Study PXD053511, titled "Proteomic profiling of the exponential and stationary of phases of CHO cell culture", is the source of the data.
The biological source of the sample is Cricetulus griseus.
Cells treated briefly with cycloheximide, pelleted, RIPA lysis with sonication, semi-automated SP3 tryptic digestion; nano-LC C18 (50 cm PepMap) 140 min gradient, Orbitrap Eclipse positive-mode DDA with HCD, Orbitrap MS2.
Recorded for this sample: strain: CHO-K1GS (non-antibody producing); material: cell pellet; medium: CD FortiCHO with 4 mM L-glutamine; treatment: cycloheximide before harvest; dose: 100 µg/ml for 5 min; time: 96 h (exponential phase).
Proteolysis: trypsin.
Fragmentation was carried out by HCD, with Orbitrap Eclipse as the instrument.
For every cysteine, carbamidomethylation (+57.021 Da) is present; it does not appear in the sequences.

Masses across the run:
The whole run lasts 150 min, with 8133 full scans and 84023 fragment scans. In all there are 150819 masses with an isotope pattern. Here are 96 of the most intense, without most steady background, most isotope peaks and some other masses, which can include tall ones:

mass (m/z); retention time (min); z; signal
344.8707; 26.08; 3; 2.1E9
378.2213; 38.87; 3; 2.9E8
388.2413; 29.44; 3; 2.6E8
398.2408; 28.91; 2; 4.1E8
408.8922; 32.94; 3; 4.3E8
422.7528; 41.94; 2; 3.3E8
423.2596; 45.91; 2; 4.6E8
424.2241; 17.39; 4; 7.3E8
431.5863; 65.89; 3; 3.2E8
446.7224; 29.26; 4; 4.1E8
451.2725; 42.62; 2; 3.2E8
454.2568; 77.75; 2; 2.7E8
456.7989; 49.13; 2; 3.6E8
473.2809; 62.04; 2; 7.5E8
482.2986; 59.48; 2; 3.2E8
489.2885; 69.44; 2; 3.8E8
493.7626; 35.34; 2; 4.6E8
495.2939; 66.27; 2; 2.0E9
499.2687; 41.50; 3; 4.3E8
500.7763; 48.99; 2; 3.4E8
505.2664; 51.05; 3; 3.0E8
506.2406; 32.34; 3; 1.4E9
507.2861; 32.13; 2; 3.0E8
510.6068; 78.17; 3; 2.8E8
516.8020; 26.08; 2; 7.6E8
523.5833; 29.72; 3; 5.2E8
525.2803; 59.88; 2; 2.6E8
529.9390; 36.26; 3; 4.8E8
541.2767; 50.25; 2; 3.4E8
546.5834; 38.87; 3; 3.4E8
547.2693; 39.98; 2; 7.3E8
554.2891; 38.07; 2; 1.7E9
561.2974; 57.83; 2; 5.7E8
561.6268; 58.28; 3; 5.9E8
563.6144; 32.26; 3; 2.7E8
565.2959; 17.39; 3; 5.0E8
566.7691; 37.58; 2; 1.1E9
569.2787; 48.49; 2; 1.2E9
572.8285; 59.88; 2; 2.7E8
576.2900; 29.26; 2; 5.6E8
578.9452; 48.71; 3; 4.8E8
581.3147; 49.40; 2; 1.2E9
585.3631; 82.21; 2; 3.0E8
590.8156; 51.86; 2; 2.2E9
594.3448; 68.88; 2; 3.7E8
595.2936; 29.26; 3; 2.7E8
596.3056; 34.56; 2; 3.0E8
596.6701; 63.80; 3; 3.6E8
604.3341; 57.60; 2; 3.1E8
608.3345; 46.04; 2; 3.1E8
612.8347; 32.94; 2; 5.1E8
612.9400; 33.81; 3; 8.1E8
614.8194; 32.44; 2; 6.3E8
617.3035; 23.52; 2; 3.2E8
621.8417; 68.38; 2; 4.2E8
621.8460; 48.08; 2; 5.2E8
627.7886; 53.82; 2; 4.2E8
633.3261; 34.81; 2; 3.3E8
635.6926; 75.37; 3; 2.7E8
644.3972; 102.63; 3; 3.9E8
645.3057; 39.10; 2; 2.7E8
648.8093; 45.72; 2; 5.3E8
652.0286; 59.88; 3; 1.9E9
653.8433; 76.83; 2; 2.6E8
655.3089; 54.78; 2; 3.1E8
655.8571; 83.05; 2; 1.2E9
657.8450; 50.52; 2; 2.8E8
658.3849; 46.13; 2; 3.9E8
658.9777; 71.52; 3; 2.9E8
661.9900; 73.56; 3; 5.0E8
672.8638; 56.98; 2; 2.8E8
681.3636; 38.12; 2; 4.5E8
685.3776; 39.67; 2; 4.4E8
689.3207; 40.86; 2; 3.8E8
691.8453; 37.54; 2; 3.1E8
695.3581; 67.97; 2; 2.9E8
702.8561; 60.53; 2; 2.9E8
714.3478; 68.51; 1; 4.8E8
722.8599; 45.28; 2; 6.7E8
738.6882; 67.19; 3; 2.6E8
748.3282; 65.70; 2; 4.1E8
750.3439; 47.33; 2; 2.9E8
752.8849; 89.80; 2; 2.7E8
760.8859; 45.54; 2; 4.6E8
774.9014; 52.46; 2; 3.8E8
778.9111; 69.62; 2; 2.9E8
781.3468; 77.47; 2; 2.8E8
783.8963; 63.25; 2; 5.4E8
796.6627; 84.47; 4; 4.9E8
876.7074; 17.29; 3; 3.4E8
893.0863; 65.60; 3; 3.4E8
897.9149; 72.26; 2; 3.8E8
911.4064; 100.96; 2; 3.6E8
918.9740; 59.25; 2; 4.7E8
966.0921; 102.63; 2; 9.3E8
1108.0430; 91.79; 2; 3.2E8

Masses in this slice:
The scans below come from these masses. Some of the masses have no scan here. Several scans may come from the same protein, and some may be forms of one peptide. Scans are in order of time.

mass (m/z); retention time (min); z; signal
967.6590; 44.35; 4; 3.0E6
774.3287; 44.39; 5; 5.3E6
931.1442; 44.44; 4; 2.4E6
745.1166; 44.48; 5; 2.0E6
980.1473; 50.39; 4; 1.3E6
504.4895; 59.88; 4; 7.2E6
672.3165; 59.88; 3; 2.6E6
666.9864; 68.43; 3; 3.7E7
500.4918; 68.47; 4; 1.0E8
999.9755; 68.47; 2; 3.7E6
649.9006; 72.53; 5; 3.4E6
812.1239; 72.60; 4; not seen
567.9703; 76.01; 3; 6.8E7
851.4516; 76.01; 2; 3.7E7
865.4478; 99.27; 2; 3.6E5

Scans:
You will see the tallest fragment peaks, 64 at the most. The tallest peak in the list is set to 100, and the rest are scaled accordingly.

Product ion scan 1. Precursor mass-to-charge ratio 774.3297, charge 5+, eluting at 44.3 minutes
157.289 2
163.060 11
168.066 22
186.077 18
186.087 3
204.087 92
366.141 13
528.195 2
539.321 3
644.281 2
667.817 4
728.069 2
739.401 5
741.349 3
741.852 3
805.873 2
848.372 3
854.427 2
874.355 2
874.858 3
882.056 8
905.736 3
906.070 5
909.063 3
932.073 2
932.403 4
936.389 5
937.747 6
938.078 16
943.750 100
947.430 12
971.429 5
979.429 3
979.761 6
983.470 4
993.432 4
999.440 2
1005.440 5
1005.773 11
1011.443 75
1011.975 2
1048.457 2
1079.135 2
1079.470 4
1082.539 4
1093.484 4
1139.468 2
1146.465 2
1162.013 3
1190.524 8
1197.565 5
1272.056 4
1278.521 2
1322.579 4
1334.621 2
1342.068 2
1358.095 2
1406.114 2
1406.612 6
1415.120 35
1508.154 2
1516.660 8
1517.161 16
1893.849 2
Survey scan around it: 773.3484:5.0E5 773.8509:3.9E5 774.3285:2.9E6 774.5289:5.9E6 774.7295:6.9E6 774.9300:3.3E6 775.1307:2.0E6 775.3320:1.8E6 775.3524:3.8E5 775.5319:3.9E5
Top hit: NATYGHYEPGEEFHDVEDAETYKK with an N-glycan of about 1038 Da, composition not settled (prob. 90%)
Protein: Reticulocalbin-3 (A0A8C2LGE9)
Explained peaks: 168.066: HexNAc-2H2O oxonium, 186.077: HexNAc-H2O oxonium, 186.087: b2, 204.087: HexNAc oxonium, 366.141: HexHexNAc oxonium, 528.195: Hex2HexNAc oxonium, 539.321: y4, 644.281: b6, 667.817: y11++, 739.401: y6, 741.349: y12++, 741.852: y12++ isotope, 805.873: y13++, 848.372: y21+++, 854.427: y7, 874.355: b15++, 874.858: b15++ isotope, 882.056: y22+++, 905.736: y23+++, 906.070: y23+++ isotope, 936.389: b8, 943.750: Y0+++, 947.430: y16++, 983.470: y8, 1011.443: Y1+++, 1079.135: Y2+++, 1079.470: Y2+++ isotope, 1082.539: y9, 1093.484: y18++, 1162.013: y19++, 1190.524: y20++, 1197.565: y10, 1272.056: y21++, 1322.579: y22++, 1334.621: y11, 1342.068: b23++, 1358.095: y23++, 1415.120: Y0++, 1516.660: Y1++, 1517.161: Y1++ isotope, 1893.849: y16

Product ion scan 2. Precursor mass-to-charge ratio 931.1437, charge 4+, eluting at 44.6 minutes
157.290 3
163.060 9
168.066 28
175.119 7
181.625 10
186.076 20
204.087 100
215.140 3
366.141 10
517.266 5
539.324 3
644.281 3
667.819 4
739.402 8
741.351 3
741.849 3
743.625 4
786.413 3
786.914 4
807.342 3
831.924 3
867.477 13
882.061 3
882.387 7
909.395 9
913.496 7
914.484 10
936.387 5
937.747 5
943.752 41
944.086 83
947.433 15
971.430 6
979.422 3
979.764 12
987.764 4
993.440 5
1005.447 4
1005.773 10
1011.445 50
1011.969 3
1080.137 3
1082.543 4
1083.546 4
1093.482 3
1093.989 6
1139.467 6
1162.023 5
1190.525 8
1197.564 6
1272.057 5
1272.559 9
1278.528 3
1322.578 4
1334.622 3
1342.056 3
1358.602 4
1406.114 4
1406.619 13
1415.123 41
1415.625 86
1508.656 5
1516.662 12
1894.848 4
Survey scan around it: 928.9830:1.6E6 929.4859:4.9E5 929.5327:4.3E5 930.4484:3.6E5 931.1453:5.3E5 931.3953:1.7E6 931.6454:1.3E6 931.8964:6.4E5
Top hit: N[+892.3172]ATYGHYEPGEEFHDVEDAETYKK (prob. 90%)
Protein: Reticulocalbin-3 (A0A8C2LGE9)
Explained peaks: 168.066: HexNAc-2H2O oxonium, 186.076: HexNAc-H2O oxonium, 204.087: HexNAc oxonium, 366.141: HexHexNAc oxonium, 539.324: y4, 644.281: b6, 667.819: y11++, 739.402: y6, 741.351: y12++, 741.849: y12++ isotope, 807.342: b7, 882.061: y22+++, 936.387: b8, 943.752: Y0+++, 944.086: Y0+++ isotope, 947.433: y16++, 979.422: b17-H2O++, 1011.445: Y1+++, 1011.969: y17++, 1082.543: y9, 1083.546: y9 isotope, 1093.482: y18++, 1093.989: y18++ isotope, 1162.023: y19++, 1190.525: y20++, 1197.564: y10, 1272.057: y21++, 1272.559: y21++ isotope, 1322.578: y22++, 1334.622: y11, 1342.056: b23++, 1415.123: Y0++, 1415.625: Y0++ isotope, 1516.662: Y1++

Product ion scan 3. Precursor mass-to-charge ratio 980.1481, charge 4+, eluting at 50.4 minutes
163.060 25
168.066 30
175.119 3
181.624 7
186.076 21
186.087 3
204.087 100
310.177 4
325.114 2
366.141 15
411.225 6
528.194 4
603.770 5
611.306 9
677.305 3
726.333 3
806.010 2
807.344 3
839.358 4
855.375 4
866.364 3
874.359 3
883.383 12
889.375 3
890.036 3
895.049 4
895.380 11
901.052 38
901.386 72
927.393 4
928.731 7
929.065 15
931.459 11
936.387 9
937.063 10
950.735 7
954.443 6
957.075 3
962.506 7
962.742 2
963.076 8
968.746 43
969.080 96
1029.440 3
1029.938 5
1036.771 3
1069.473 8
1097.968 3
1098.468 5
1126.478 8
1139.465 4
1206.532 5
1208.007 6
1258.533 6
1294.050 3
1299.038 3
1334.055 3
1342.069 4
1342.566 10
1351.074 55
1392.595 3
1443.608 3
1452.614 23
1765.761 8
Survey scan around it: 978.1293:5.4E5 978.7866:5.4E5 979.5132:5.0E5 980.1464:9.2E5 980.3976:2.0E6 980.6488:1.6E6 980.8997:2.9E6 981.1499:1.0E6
Top hit: N[+1216.4229]ATYGHYEPGEEFHDVEDAETYK (prob. 90%)
Protein: Reticulocalbin-3 (A0A8C2LGE9)
Explained peaks: 168.066: HexNAc-2H2O oxonium, 186.076: HexNAc-H2O oxonium, 186.087: b2, 204.087: HexNAc oxonium, 310.177: y2, 366.141: HexHexNAc oxonium, 411.225: y3, 528.194: Hex2HexNAc oxonium, 603.770: y10++, 611.306: y5, 677.305: y11++, 726.333: y6, 807.344: b7, 839.358: y21+++, 855.375: y7, 874.359: b15++, 883.383: y15++, 901.052: Y0+++, 901.386: Y0+++ isotope, 936.387: b8, 954.443: y8, 968.746: Y1+++, 969.080: Y1+++ isotope, 1029.440: y17++, 1029.938: y17++ isotope, 1069.473: y9, 1097.968: y18++, 1098.468: y18++ isotope, 1126.478: y19++, 1206.532: y10, 1208.007: y20++, 1258.533: y21++, 1294.050: y22++, 1351.074: Y0++, 1452.614: Y1++, 1765.761: y15

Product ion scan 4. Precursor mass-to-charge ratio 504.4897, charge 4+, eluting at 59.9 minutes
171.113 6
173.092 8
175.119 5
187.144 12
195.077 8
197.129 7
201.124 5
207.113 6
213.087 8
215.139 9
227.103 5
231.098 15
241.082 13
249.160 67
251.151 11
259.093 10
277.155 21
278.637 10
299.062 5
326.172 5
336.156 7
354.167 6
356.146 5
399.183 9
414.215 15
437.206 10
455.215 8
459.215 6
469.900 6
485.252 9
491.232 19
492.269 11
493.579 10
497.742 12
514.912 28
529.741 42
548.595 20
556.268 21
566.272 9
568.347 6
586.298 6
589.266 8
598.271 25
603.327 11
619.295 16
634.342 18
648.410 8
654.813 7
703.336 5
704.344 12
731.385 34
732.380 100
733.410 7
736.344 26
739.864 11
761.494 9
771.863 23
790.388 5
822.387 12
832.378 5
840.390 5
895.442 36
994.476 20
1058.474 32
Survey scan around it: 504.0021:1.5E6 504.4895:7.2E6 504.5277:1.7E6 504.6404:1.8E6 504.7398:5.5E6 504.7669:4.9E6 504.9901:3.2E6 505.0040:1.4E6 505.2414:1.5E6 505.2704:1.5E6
Top hit: EELTAYLHPEEFPHM[+15.9949]R (prob. 99%)
Protein: Reticulocalbin-3 (A0A8C2LGE9)
Explained peaks: 175.119: y1, 231.098: a2, 241.082: b2-H2O, 259.093: b2, 278.637: y4++, 336.156: int(TAY), 354.167: b3-H2O, 356.146: int(PEE), 399.183: y9+++, 414.215: int(YLH), 455.215: b4-H2O, 459.215: y3, 485.252: int(AYLH), 491.232: y11+++, 492.269: y4-CH4SO, 497.742: y8-CH4SO++, 514.912: y12+++, 529.741: y8++, 548.595: y13+++, 556.268: y4, 566.272: y9-CH4SO++, 589.266: y9-H2O++, 598.271: y9++, 654.813: y10++, 703.336: y5, 704.344: y11-CH4SO++, 736.344: y11++, 739.864: y12-CH4SO++, 771.863: y12++, 790.388: y13-CH4SO++, 822.387: y13++, 832.378: y6, 994.476: y8-CH4SO, 1058.474: y8

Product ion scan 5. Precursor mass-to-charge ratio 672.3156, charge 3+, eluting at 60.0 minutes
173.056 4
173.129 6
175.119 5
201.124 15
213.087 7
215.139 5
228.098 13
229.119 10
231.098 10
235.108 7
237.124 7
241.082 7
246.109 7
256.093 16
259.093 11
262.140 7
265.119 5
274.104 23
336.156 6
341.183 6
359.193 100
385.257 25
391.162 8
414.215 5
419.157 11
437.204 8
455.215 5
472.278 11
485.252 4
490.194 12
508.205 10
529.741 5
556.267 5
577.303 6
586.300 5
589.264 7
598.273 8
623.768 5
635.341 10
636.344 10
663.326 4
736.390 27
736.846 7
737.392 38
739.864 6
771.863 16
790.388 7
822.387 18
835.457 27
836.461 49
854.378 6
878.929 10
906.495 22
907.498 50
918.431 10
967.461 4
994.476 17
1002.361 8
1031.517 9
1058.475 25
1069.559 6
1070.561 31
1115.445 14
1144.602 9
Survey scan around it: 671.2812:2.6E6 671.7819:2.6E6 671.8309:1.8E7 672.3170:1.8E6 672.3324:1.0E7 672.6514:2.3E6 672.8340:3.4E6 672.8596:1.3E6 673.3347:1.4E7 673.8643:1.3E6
Same neutral mass as scan 4, at another charge and at about the same time. Shared peaks include scan 4's b2, y1, y4, y8, y8++, y9++, y12++ and y13++.
Top hit: EELTAYLHPEEFPHM[+15.9949]R (prob. 90%)
Protein: Reticulocalbin-3 (A0A8C2LGE9)
Explained peaks: 175.119: y1, 231.098: a2, 241.082: b2-H2O, 259.093: b2, 455.215: b4-H2O, 529.741: y8++, 556.267: y4, 589.264: y9-H2O++, 598.273: y9++, 739.864: y12-CH4SO++, 771.863: y12++, 790.388: y13-CH4SO++, 822.387: y13++, 878.929: y14++, 994.476: y8-CH4SO, 1058.475: y8

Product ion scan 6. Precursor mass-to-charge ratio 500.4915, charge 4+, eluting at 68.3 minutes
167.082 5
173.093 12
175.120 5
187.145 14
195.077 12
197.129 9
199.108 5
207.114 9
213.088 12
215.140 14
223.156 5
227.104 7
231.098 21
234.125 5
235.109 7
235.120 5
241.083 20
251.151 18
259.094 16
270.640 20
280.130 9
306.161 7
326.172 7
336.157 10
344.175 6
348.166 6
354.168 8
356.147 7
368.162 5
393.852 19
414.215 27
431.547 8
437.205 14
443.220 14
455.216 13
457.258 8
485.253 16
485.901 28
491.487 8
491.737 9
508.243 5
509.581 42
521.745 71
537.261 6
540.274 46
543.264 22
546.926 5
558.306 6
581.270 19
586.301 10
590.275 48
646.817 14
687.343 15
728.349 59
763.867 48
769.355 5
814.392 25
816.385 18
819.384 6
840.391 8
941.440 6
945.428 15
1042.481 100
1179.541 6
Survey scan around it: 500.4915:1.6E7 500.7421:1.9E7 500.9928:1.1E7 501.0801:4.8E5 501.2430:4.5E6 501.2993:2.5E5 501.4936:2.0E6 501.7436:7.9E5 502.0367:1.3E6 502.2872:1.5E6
Against scan 5, the neutral mass is about 15.99 Da lighter. Recurring here: that scan's b2 and y1. Moved by the same mass, divided by the ion's charge: that scan's y4 to 540.274, y8 to 1042.481, y8++ to 521.745, y9++ to 590.275, y12++ to 763.867.
Top hit: EELTAYLHPEEFPHMR (prob. 99%)
Protein: Reticulocalbin-3 (A0A8C2LGE9)
Explained peaks: 173.093: int(TA), 175.120: y1, 187.145: int(LT-CO), 197.129: int(LT-H2O), 199.108: int(PE-CO), 207.114: int(AY-CO), 215.140: int(LT), 223.156: int(LH-CO), 227.104: int(PE), 231.098: a2, 235.109: int(AY), 235.120: int(HP), 241.083: b2-H2O, 251.151: int(LH), 259.094: b2, 270.640: y4++, 306.161: y2, 336.157: int(TAY), 344.175: y5++, 348.166: y8+++, 354.168: b3-H2O, 356.147: int(PEE), 393.852: y9+++, 414.215: int(YLH), 431.547: y10+++, 443.220: y3, 455.216: b4-H2O, 485.253: int(AYLH), 485.901: y11+++, 509.581: y12+++, 521.745: y8++, 540.274: y4, 543.264: y13+++, 581.270: y9-H2O++, 590.275: y9++, 646.817: y10++, 687.343: y5, 728.349: y11++, 763.867: y12++, 814.392: y13++, 816.385: y6, 945.428: y7, 1042.481: y8, 1179.541: y9

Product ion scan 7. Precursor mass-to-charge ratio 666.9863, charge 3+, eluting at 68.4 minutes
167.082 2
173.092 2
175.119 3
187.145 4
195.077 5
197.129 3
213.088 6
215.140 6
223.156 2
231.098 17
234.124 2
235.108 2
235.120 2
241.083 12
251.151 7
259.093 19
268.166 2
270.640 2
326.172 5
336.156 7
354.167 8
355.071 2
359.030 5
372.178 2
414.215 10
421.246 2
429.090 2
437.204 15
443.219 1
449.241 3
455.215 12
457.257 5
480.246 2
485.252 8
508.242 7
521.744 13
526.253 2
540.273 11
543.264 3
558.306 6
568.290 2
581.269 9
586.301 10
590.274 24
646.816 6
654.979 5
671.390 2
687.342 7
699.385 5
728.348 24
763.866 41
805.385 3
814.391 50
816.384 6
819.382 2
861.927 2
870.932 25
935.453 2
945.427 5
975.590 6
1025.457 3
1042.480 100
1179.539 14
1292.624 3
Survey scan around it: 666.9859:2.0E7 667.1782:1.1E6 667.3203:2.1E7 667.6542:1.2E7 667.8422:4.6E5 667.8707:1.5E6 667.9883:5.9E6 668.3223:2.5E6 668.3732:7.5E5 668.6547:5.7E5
Same neutral mass as scan 6, in a different charge state and at about the same time. The peaks in common include scan 6's y8++, y9, y9++, y10++, y11++, y12++, y13++ and y13+++.
Top hit: EELTAYLHPEEFPHMR (prob. 99%)
Protein: Reticulocalbin-3 (A0A8C2LGE9)
Explained peaks: 173.092: int(TA), 175.119: y1, 187.145: int(LT-CO), 197.129: int(LT-H2O), 215.140: int(LT), 223.156: int(LH-CO), 231.098: a2, 235.108: int(AY), 235.120: int(HP), 241.083: b2-H2O, 251.151: int(LH), 259.093: b2, 270.640: y4++, 336.156: int(TAY), 354.167: b3-H2O, 372.178: b3, 414.215: int(YLH), 443.219: y3, 449.241: int(LTAY), 455.215: b4-H2O, 485.252: int(AYLH), 521.744: y8++, 526.253: b5-H2O, 540.273: y4, 543.264: y13+++, 581.269: y9-H2O++, 590.274: y9++, 646.816: y10++, 687.342: y5, 728.348: y11++, 763.866: y12++, 805.385: y13-H2O++, 814.391: y13++, 816.384: y6, 861.927: y14-H2O++, 870.932: y14++, 935.453: y15++, 945.427: y7, 1025.457: y8-NH3, 1042.480: y8, 1179.539: y9, 1292.624: y10

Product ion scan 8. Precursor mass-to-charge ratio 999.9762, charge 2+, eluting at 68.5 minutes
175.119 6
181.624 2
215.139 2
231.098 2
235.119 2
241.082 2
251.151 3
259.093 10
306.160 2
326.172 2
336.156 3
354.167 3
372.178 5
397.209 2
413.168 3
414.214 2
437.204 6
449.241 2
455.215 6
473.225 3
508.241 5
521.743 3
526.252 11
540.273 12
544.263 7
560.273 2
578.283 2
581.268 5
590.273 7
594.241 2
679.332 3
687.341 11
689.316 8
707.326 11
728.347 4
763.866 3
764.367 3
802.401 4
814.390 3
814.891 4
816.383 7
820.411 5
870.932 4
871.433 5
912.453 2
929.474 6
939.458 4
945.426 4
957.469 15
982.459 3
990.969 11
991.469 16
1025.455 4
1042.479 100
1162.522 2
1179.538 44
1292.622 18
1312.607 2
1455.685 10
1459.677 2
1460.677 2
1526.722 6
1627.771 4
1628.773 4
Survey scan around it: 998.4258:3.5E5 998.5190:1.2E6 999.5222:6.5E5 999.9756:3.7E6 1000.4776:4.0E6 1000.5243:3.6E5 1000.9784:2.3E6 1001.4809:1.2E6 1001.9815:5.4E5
The same neutral mass as scan 7, at another charge and at about the same time. Recurring here: scan 7's y8++, y9, y9++, y10, y11++, y12++, y13++ and y14++.
Top hit: EELTAYLHPEEFPHMR (prob. 99%)
Protein: Reticulocalbin-3 (A0A8C2LGE9)
Explained peaks: 175.119: y1, 215.139: int(LT), 231.098: a2, 235.119: int(HP), 241.082: b2-H2O, 251.151: int(LH), 259.093: b2, 306.160: y2, 336.156: int(TAY), 354.167: b3-H2O, 372.178: b3, 414.214: int(YLH), 449.241: int(LTAY), 455.215: b4-H2O, 473.225: b4, 521.743: y8++, 526.252: b5-H2O, 540.273: y4, 544.263: b5, 581.268: y9-H2O++, 590.273: y9++, 679.332: a6, 687.341: y5, 689.316: b6-H2O, 707.326: b6, 728.347: y11++, 763.866: y12++, 764.367: y12++ isotope, 802.401: b7-H2O, 814.390: y13++, 814.891: y13++ isotope, 816.383: y6, 820.411: b7, 870.932: y14++, 871.433: y14++ isotope, 929.474: a8, 939.458: b8-H2O, 945.426: y7, 957.469: b8, 990.969: precursor-H2O++, 991.469: precursor-NH3++, 1025.455: y8-NH3, 1042.479: y8, 1162.522: y9-NH3, 1179.538: y9, 1292.622: y10, 1312.607: b11, 1455.685: y11, 1459.677: b12, 1460.677: b12 isotope, 1526.722: y12, 1627.771: y13, 1628.773: y13 isotope

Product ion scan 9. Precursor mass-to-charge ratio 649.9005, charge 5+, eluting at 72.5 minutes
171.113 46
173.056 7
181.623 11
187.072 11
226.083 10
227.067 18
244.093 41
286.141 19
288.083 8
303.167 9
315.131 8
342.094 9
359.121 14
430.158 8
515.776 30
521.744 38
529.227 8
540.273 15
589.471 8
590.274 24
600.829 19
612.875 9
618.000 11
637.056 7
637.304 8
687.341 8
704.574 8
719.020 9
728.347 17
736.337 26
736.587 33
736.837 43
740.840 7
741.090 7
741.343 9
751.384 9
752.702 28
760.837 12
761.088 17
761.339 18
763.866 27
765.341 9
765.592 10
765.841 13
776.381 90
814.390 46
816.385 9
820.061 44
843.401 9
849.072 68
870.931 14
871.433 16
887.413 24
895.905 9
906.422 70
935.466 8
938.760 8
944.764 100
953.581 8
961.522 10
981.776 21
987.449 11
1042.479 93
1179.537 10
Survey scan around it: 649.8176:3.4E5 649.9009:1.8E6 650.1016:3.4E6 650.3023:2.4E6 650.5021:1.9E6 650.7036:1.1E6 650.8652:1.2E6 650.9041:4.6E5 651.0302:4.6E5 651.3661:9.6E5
Against scan 8, this peptide measures about 1246.53 Da heavier. Shared peaks include that scan's y8, y8++, y9, y9++, y11++, y12++, y13++ and y14++.
Top hit: VADQDGDSMATREELTAYLHPEEFPHMR (prob. 99%)
Protein: Reticulocalbin-3 (A0A8C2LGE9)
Explained peaks: 171.113: b2, 173.056: int(DG), 187.072: int(AD), 244.093: int(DQ), 286.141: b3, 288.083: int(DGD), 315.131: int(ADQ), 359.121: int(DQD), 430.158: int(ADQD), 521.744: y8++, 529.227: b5, 540.273: y4, 590.274: y9++, 687.341: y5, 719.020: y17+++, 728.347: y11++, 752.702: y18+++, 763.866: y12++, 776.381: y19+++, 814.390: y13++, 816.385: y6, 820.061: y20+++, 849.072: y21+++, 870.931: y14++, 871.433: y14++ isotope, 887.413: y22+++, 895.905: b17++, 906.422: y23+++, 944.764: y24+++, 987.449: y25+++, 1042.479: y8, 1179.537: y9

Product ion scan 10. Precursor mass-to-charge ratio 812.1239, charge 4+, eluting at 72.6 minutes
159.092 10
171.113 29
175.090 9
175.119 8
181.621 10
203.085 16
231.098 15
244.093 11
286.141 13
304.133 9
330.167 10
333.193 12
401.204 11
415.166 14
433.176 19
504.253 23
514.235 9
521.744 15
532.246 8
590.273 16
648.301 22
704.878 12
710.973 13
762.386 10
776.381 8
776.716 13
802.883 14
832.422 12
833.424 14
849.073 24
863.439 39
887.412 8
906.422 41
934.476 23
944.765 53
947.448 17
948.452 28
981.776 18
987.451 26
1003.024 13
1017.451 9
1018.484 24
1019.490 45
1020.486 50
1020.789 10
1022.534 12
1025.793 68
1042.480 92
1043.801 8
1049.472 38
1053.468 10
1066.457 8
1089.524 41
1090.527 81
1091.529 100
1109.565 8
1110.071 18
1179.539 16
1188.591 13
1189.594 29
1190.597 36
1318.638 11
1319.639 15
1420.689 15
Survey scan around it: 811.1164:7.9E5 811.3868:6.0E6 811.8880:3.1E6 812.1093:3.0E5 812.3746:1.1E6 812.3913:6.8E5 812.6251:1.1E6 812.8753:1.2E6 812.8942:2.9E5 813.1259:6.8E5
The same neutral mass as scan 9, at another charge and at about the same time. Recurring here: scan 9's y9, y9++, y19+++, y21+++, y22+++, y23+++, y24+++ and y25+++.
Top hit: VADQDGDSMATREELTAYLHPEEFPHMR (prob. 90%)
Protein: Reticulocalbin-3 (A0A8C2LGE9)
Explained peaks: 171.113: b2, 175.119: y1, 286.141: b3, 521.744: y8++, 590.273: y9++, 776.381: y19+++, 776.716: y19+++ isotope, 849.073: y21+++, 887.412: y22+++, 906.422: y23+++, 944.765: y24+++, 987.451: y25+++, 1025.793: y26+++, 1042.480: y8, 1049.472: y27+++, 1179.539: y9
Probable second peptide in the scan: MATEVAADALGEEWK/2 at m/z 810.89, with 203.085: b2, 304.133: b3, 333.193: y2, 433.176: b4, 532.246: b5, 648.301: y5, 832.422: y7, 947.448: y8, 1018.484: y9, 1089.524: y10, 1188.591: y11

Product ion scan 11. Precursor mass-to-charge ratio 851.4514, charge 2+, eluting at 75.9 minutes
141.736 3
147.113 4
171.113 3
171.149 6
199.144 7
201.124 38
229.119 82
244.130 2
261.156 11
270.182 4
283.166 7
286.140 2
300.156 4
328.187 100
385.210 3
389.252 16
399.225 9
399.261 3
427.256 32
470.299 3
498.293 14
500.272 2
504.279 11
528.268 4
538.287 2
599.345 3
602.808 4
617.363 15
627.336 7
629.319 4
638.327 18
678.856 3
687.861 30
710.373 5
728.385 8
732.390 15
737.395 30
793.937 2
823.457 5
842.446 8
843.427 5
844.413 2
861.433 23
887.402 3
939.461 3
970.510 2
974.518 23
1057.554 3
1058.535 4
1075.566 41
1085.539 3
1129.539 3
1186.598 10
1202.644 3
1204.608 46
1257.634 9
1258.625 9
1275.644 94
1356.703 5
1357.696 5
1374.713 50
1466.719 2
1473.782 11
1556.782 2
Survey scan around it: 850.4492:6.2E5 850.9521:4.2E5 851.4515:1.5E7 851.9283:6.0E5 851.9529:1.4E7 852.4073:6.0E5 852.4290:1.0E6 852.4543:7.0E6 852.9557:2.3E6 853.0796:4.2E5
Top hit: DIVVAETLEDLDKNK (prob. 99%)
Protein: Reticulocalbin-3 (A0A8C2LGE9)
Explained peaks: 147.113: y1, 171.113: int(VA), 171.149: int(VV-CO), 199.144: int(VV), 201.124: a2, 229.119: b2, 244.130: y2-NH3, 261.156: y2, 270.182: int(VVA), 300.156: int(VAE), 328.187: b3, 389.252: y3, 399.225: int(VVAE), 399.261: a4, 427.256: b4, 470.299: a5, 498.293: b5, 504.279: y4, 538.287: y9++, 599.345: a6, 602.808: y10++, 617.363: y5, 627.336: b6, 629.319: y11-H2O++, 638.327: y11++, 678.856: y12-H2O++, 687.861: y12++, 710.373: b7-H2O, 728.385: b7, 732.390: y6, 737.395: y13++, 793.937: y14++, 823.457: b8-H2O, 842.446: precursor-H2O++, 843.427: y7-H2O, 844.413: y7-NH3, 861.433: y7, 970.510: b9, 974.518: y8, 1057.554: y9-H2O, 1058.535: y9-NH3, 1075.566: y9, 1085.539: b10, 1186.598: y10-H2O, 1204.608: y10, 1257.634: y11-H2O, 1258.625: y11-NH3, 1275.644: y11, 1356.703: y12-H2O, 1357.696: y12-NH3, 1374.713: y12, 1473.782: y13

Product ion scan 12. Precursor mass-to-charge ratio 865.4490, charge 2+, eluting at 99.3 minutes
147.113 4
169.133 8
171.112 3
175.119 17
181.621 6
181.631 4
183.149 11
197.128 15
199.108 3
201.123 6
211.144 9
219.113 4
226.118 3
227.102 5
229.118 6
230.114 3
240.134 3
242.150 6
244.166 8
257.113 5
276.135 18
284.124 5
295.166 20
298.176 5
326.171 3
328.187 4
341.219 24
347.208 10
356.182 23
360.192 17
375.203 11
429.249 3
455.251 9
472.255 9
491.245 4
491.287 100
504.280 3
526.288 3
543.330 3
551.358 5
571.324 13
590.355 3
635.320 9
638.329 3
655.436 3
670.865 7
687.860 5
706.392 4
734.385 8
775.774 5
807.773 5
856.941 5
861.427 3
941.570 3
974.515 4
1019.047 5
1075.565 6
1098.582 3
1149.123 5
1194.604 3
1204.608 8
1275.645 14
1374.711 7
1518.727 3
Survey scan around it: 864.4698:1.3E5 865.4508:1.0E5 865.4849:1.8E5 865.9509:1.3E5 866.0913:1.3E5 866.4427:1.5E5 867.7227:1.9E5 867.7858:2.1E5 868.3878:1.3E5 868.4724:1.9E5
Against scan 11, the neutral mass is about 28.00 Da heavier. Recurring here: that scan's y7, y8, y9, y10, y11, y11++, y12 and y12++. Moved by the same mass: that scan's b2 to 257.113, b3 to 356.182, b4 to 455.251, b5 to 526.288.
Top hit: [+27.9949]-DIVVAETLEDLDKNK (prob. 80%); none of these (prob. 20%)
Protein: Reticulocalbin-3 (A0A8C2LGE9), if the peptide is right
Explained peaks: 147.113: y1, 229.118: a2, 257.113: b2, 328.187: a3, 356.182: b3, 455.251: b4, 504.280: y4, 526.288: b5, 638.329: y11++, 687.860: y12++, 856.941: precursor-NH3++, 861.427: y7, 974.515: y8, 1075.565: y9, 1204.608: y10, 1275.645: y11, 1374.711: y12

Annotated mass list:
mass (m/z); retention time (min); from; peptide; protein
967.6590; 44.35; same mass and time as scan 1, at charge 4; NATYGHYEPGEEFHDVEDAETYKK with an N-glycan of about 1038 Da, composition not settled; Reticulocalbin-3 (A0A8C2LGE9)
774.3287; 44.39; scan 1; NATYGHYEPGEEFHDVEDAETYKK, glycosylated (about 1038 Da of glycan, composition uncertain); Reticulocalbin-3 (A0A8C2LGE9)
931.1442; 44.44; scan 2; N[+892.3172]ATYGHYEPGEEFHDVEDAETYKK; Reticulocalbin-3 (A0A8C2LGE9)
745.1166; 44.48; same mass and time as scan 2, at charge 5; N[+892.3172]ATYGHYEPGEEFHDVEDAETYKK; Reticulocalbin-3 (A0A8C2LGE9)
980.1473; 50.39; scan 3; N[+1216.4229]ATYGHYEPGEEFHDVEDAETYK; Reticulocalbin-3 (A0A8C2LGE9)
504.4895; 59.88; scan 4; EELTAYLHPEEFPHM[+15.9949]R; Reticulocalbin-3 (A0A8C2LGE9)
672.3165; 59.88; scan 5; EELTAYLHPEEFPHM[+15.9949]R; Reticulocalbin-3 (A0A8C2LGE9)
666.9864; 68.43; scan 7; EELTAYLHPEEFPHMR; Reticulocalbin-3 (A0A8C2LGE9)
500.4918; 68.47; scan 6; EELTAYLHPEEFPHMR; Reticulocalbin-3 (A0A8C2LGE9)
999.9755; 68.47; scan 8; EELTAYLHPEEFPHMR; Reticulocalbin-3 (A0A8C2LGE9)
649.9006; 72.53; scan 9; VADQDGDSMATREELTAYLHPEEFPHMR; Reticulocalbin-3 (A0A8C2LGE9)
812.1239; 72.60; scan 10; VADQDGDSMATREELTAYLHPEEFPHMR; Reticulocalbin-3 (A0A8C2LGE9)
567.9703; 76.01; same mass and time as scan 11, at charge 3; DIVVAETLEDLDKNK; Reticulocalbin-3 (A0A8C2LGE9)
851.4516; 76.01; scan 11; DIVVAETLEDLDKNK; Reticulocalbin-3 (A0A8C2LGE9)
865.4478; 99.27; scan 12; [+27.9949]-DIVVAETLEDLDKNK (uncertain); Reticulocalbin-3 (A0A8C2LGE9), if the peptide is right

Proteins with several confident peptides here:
- Scans 1, 2, 3, 4, 5, 6, 7, 8, 9, 10 and 11: 5 peptides of Reticulocalbin-3 (A0A8C2LGE9). These scans cover residues 140-163 and 174-216 of its 328 residues. Scan 12 may belong here too.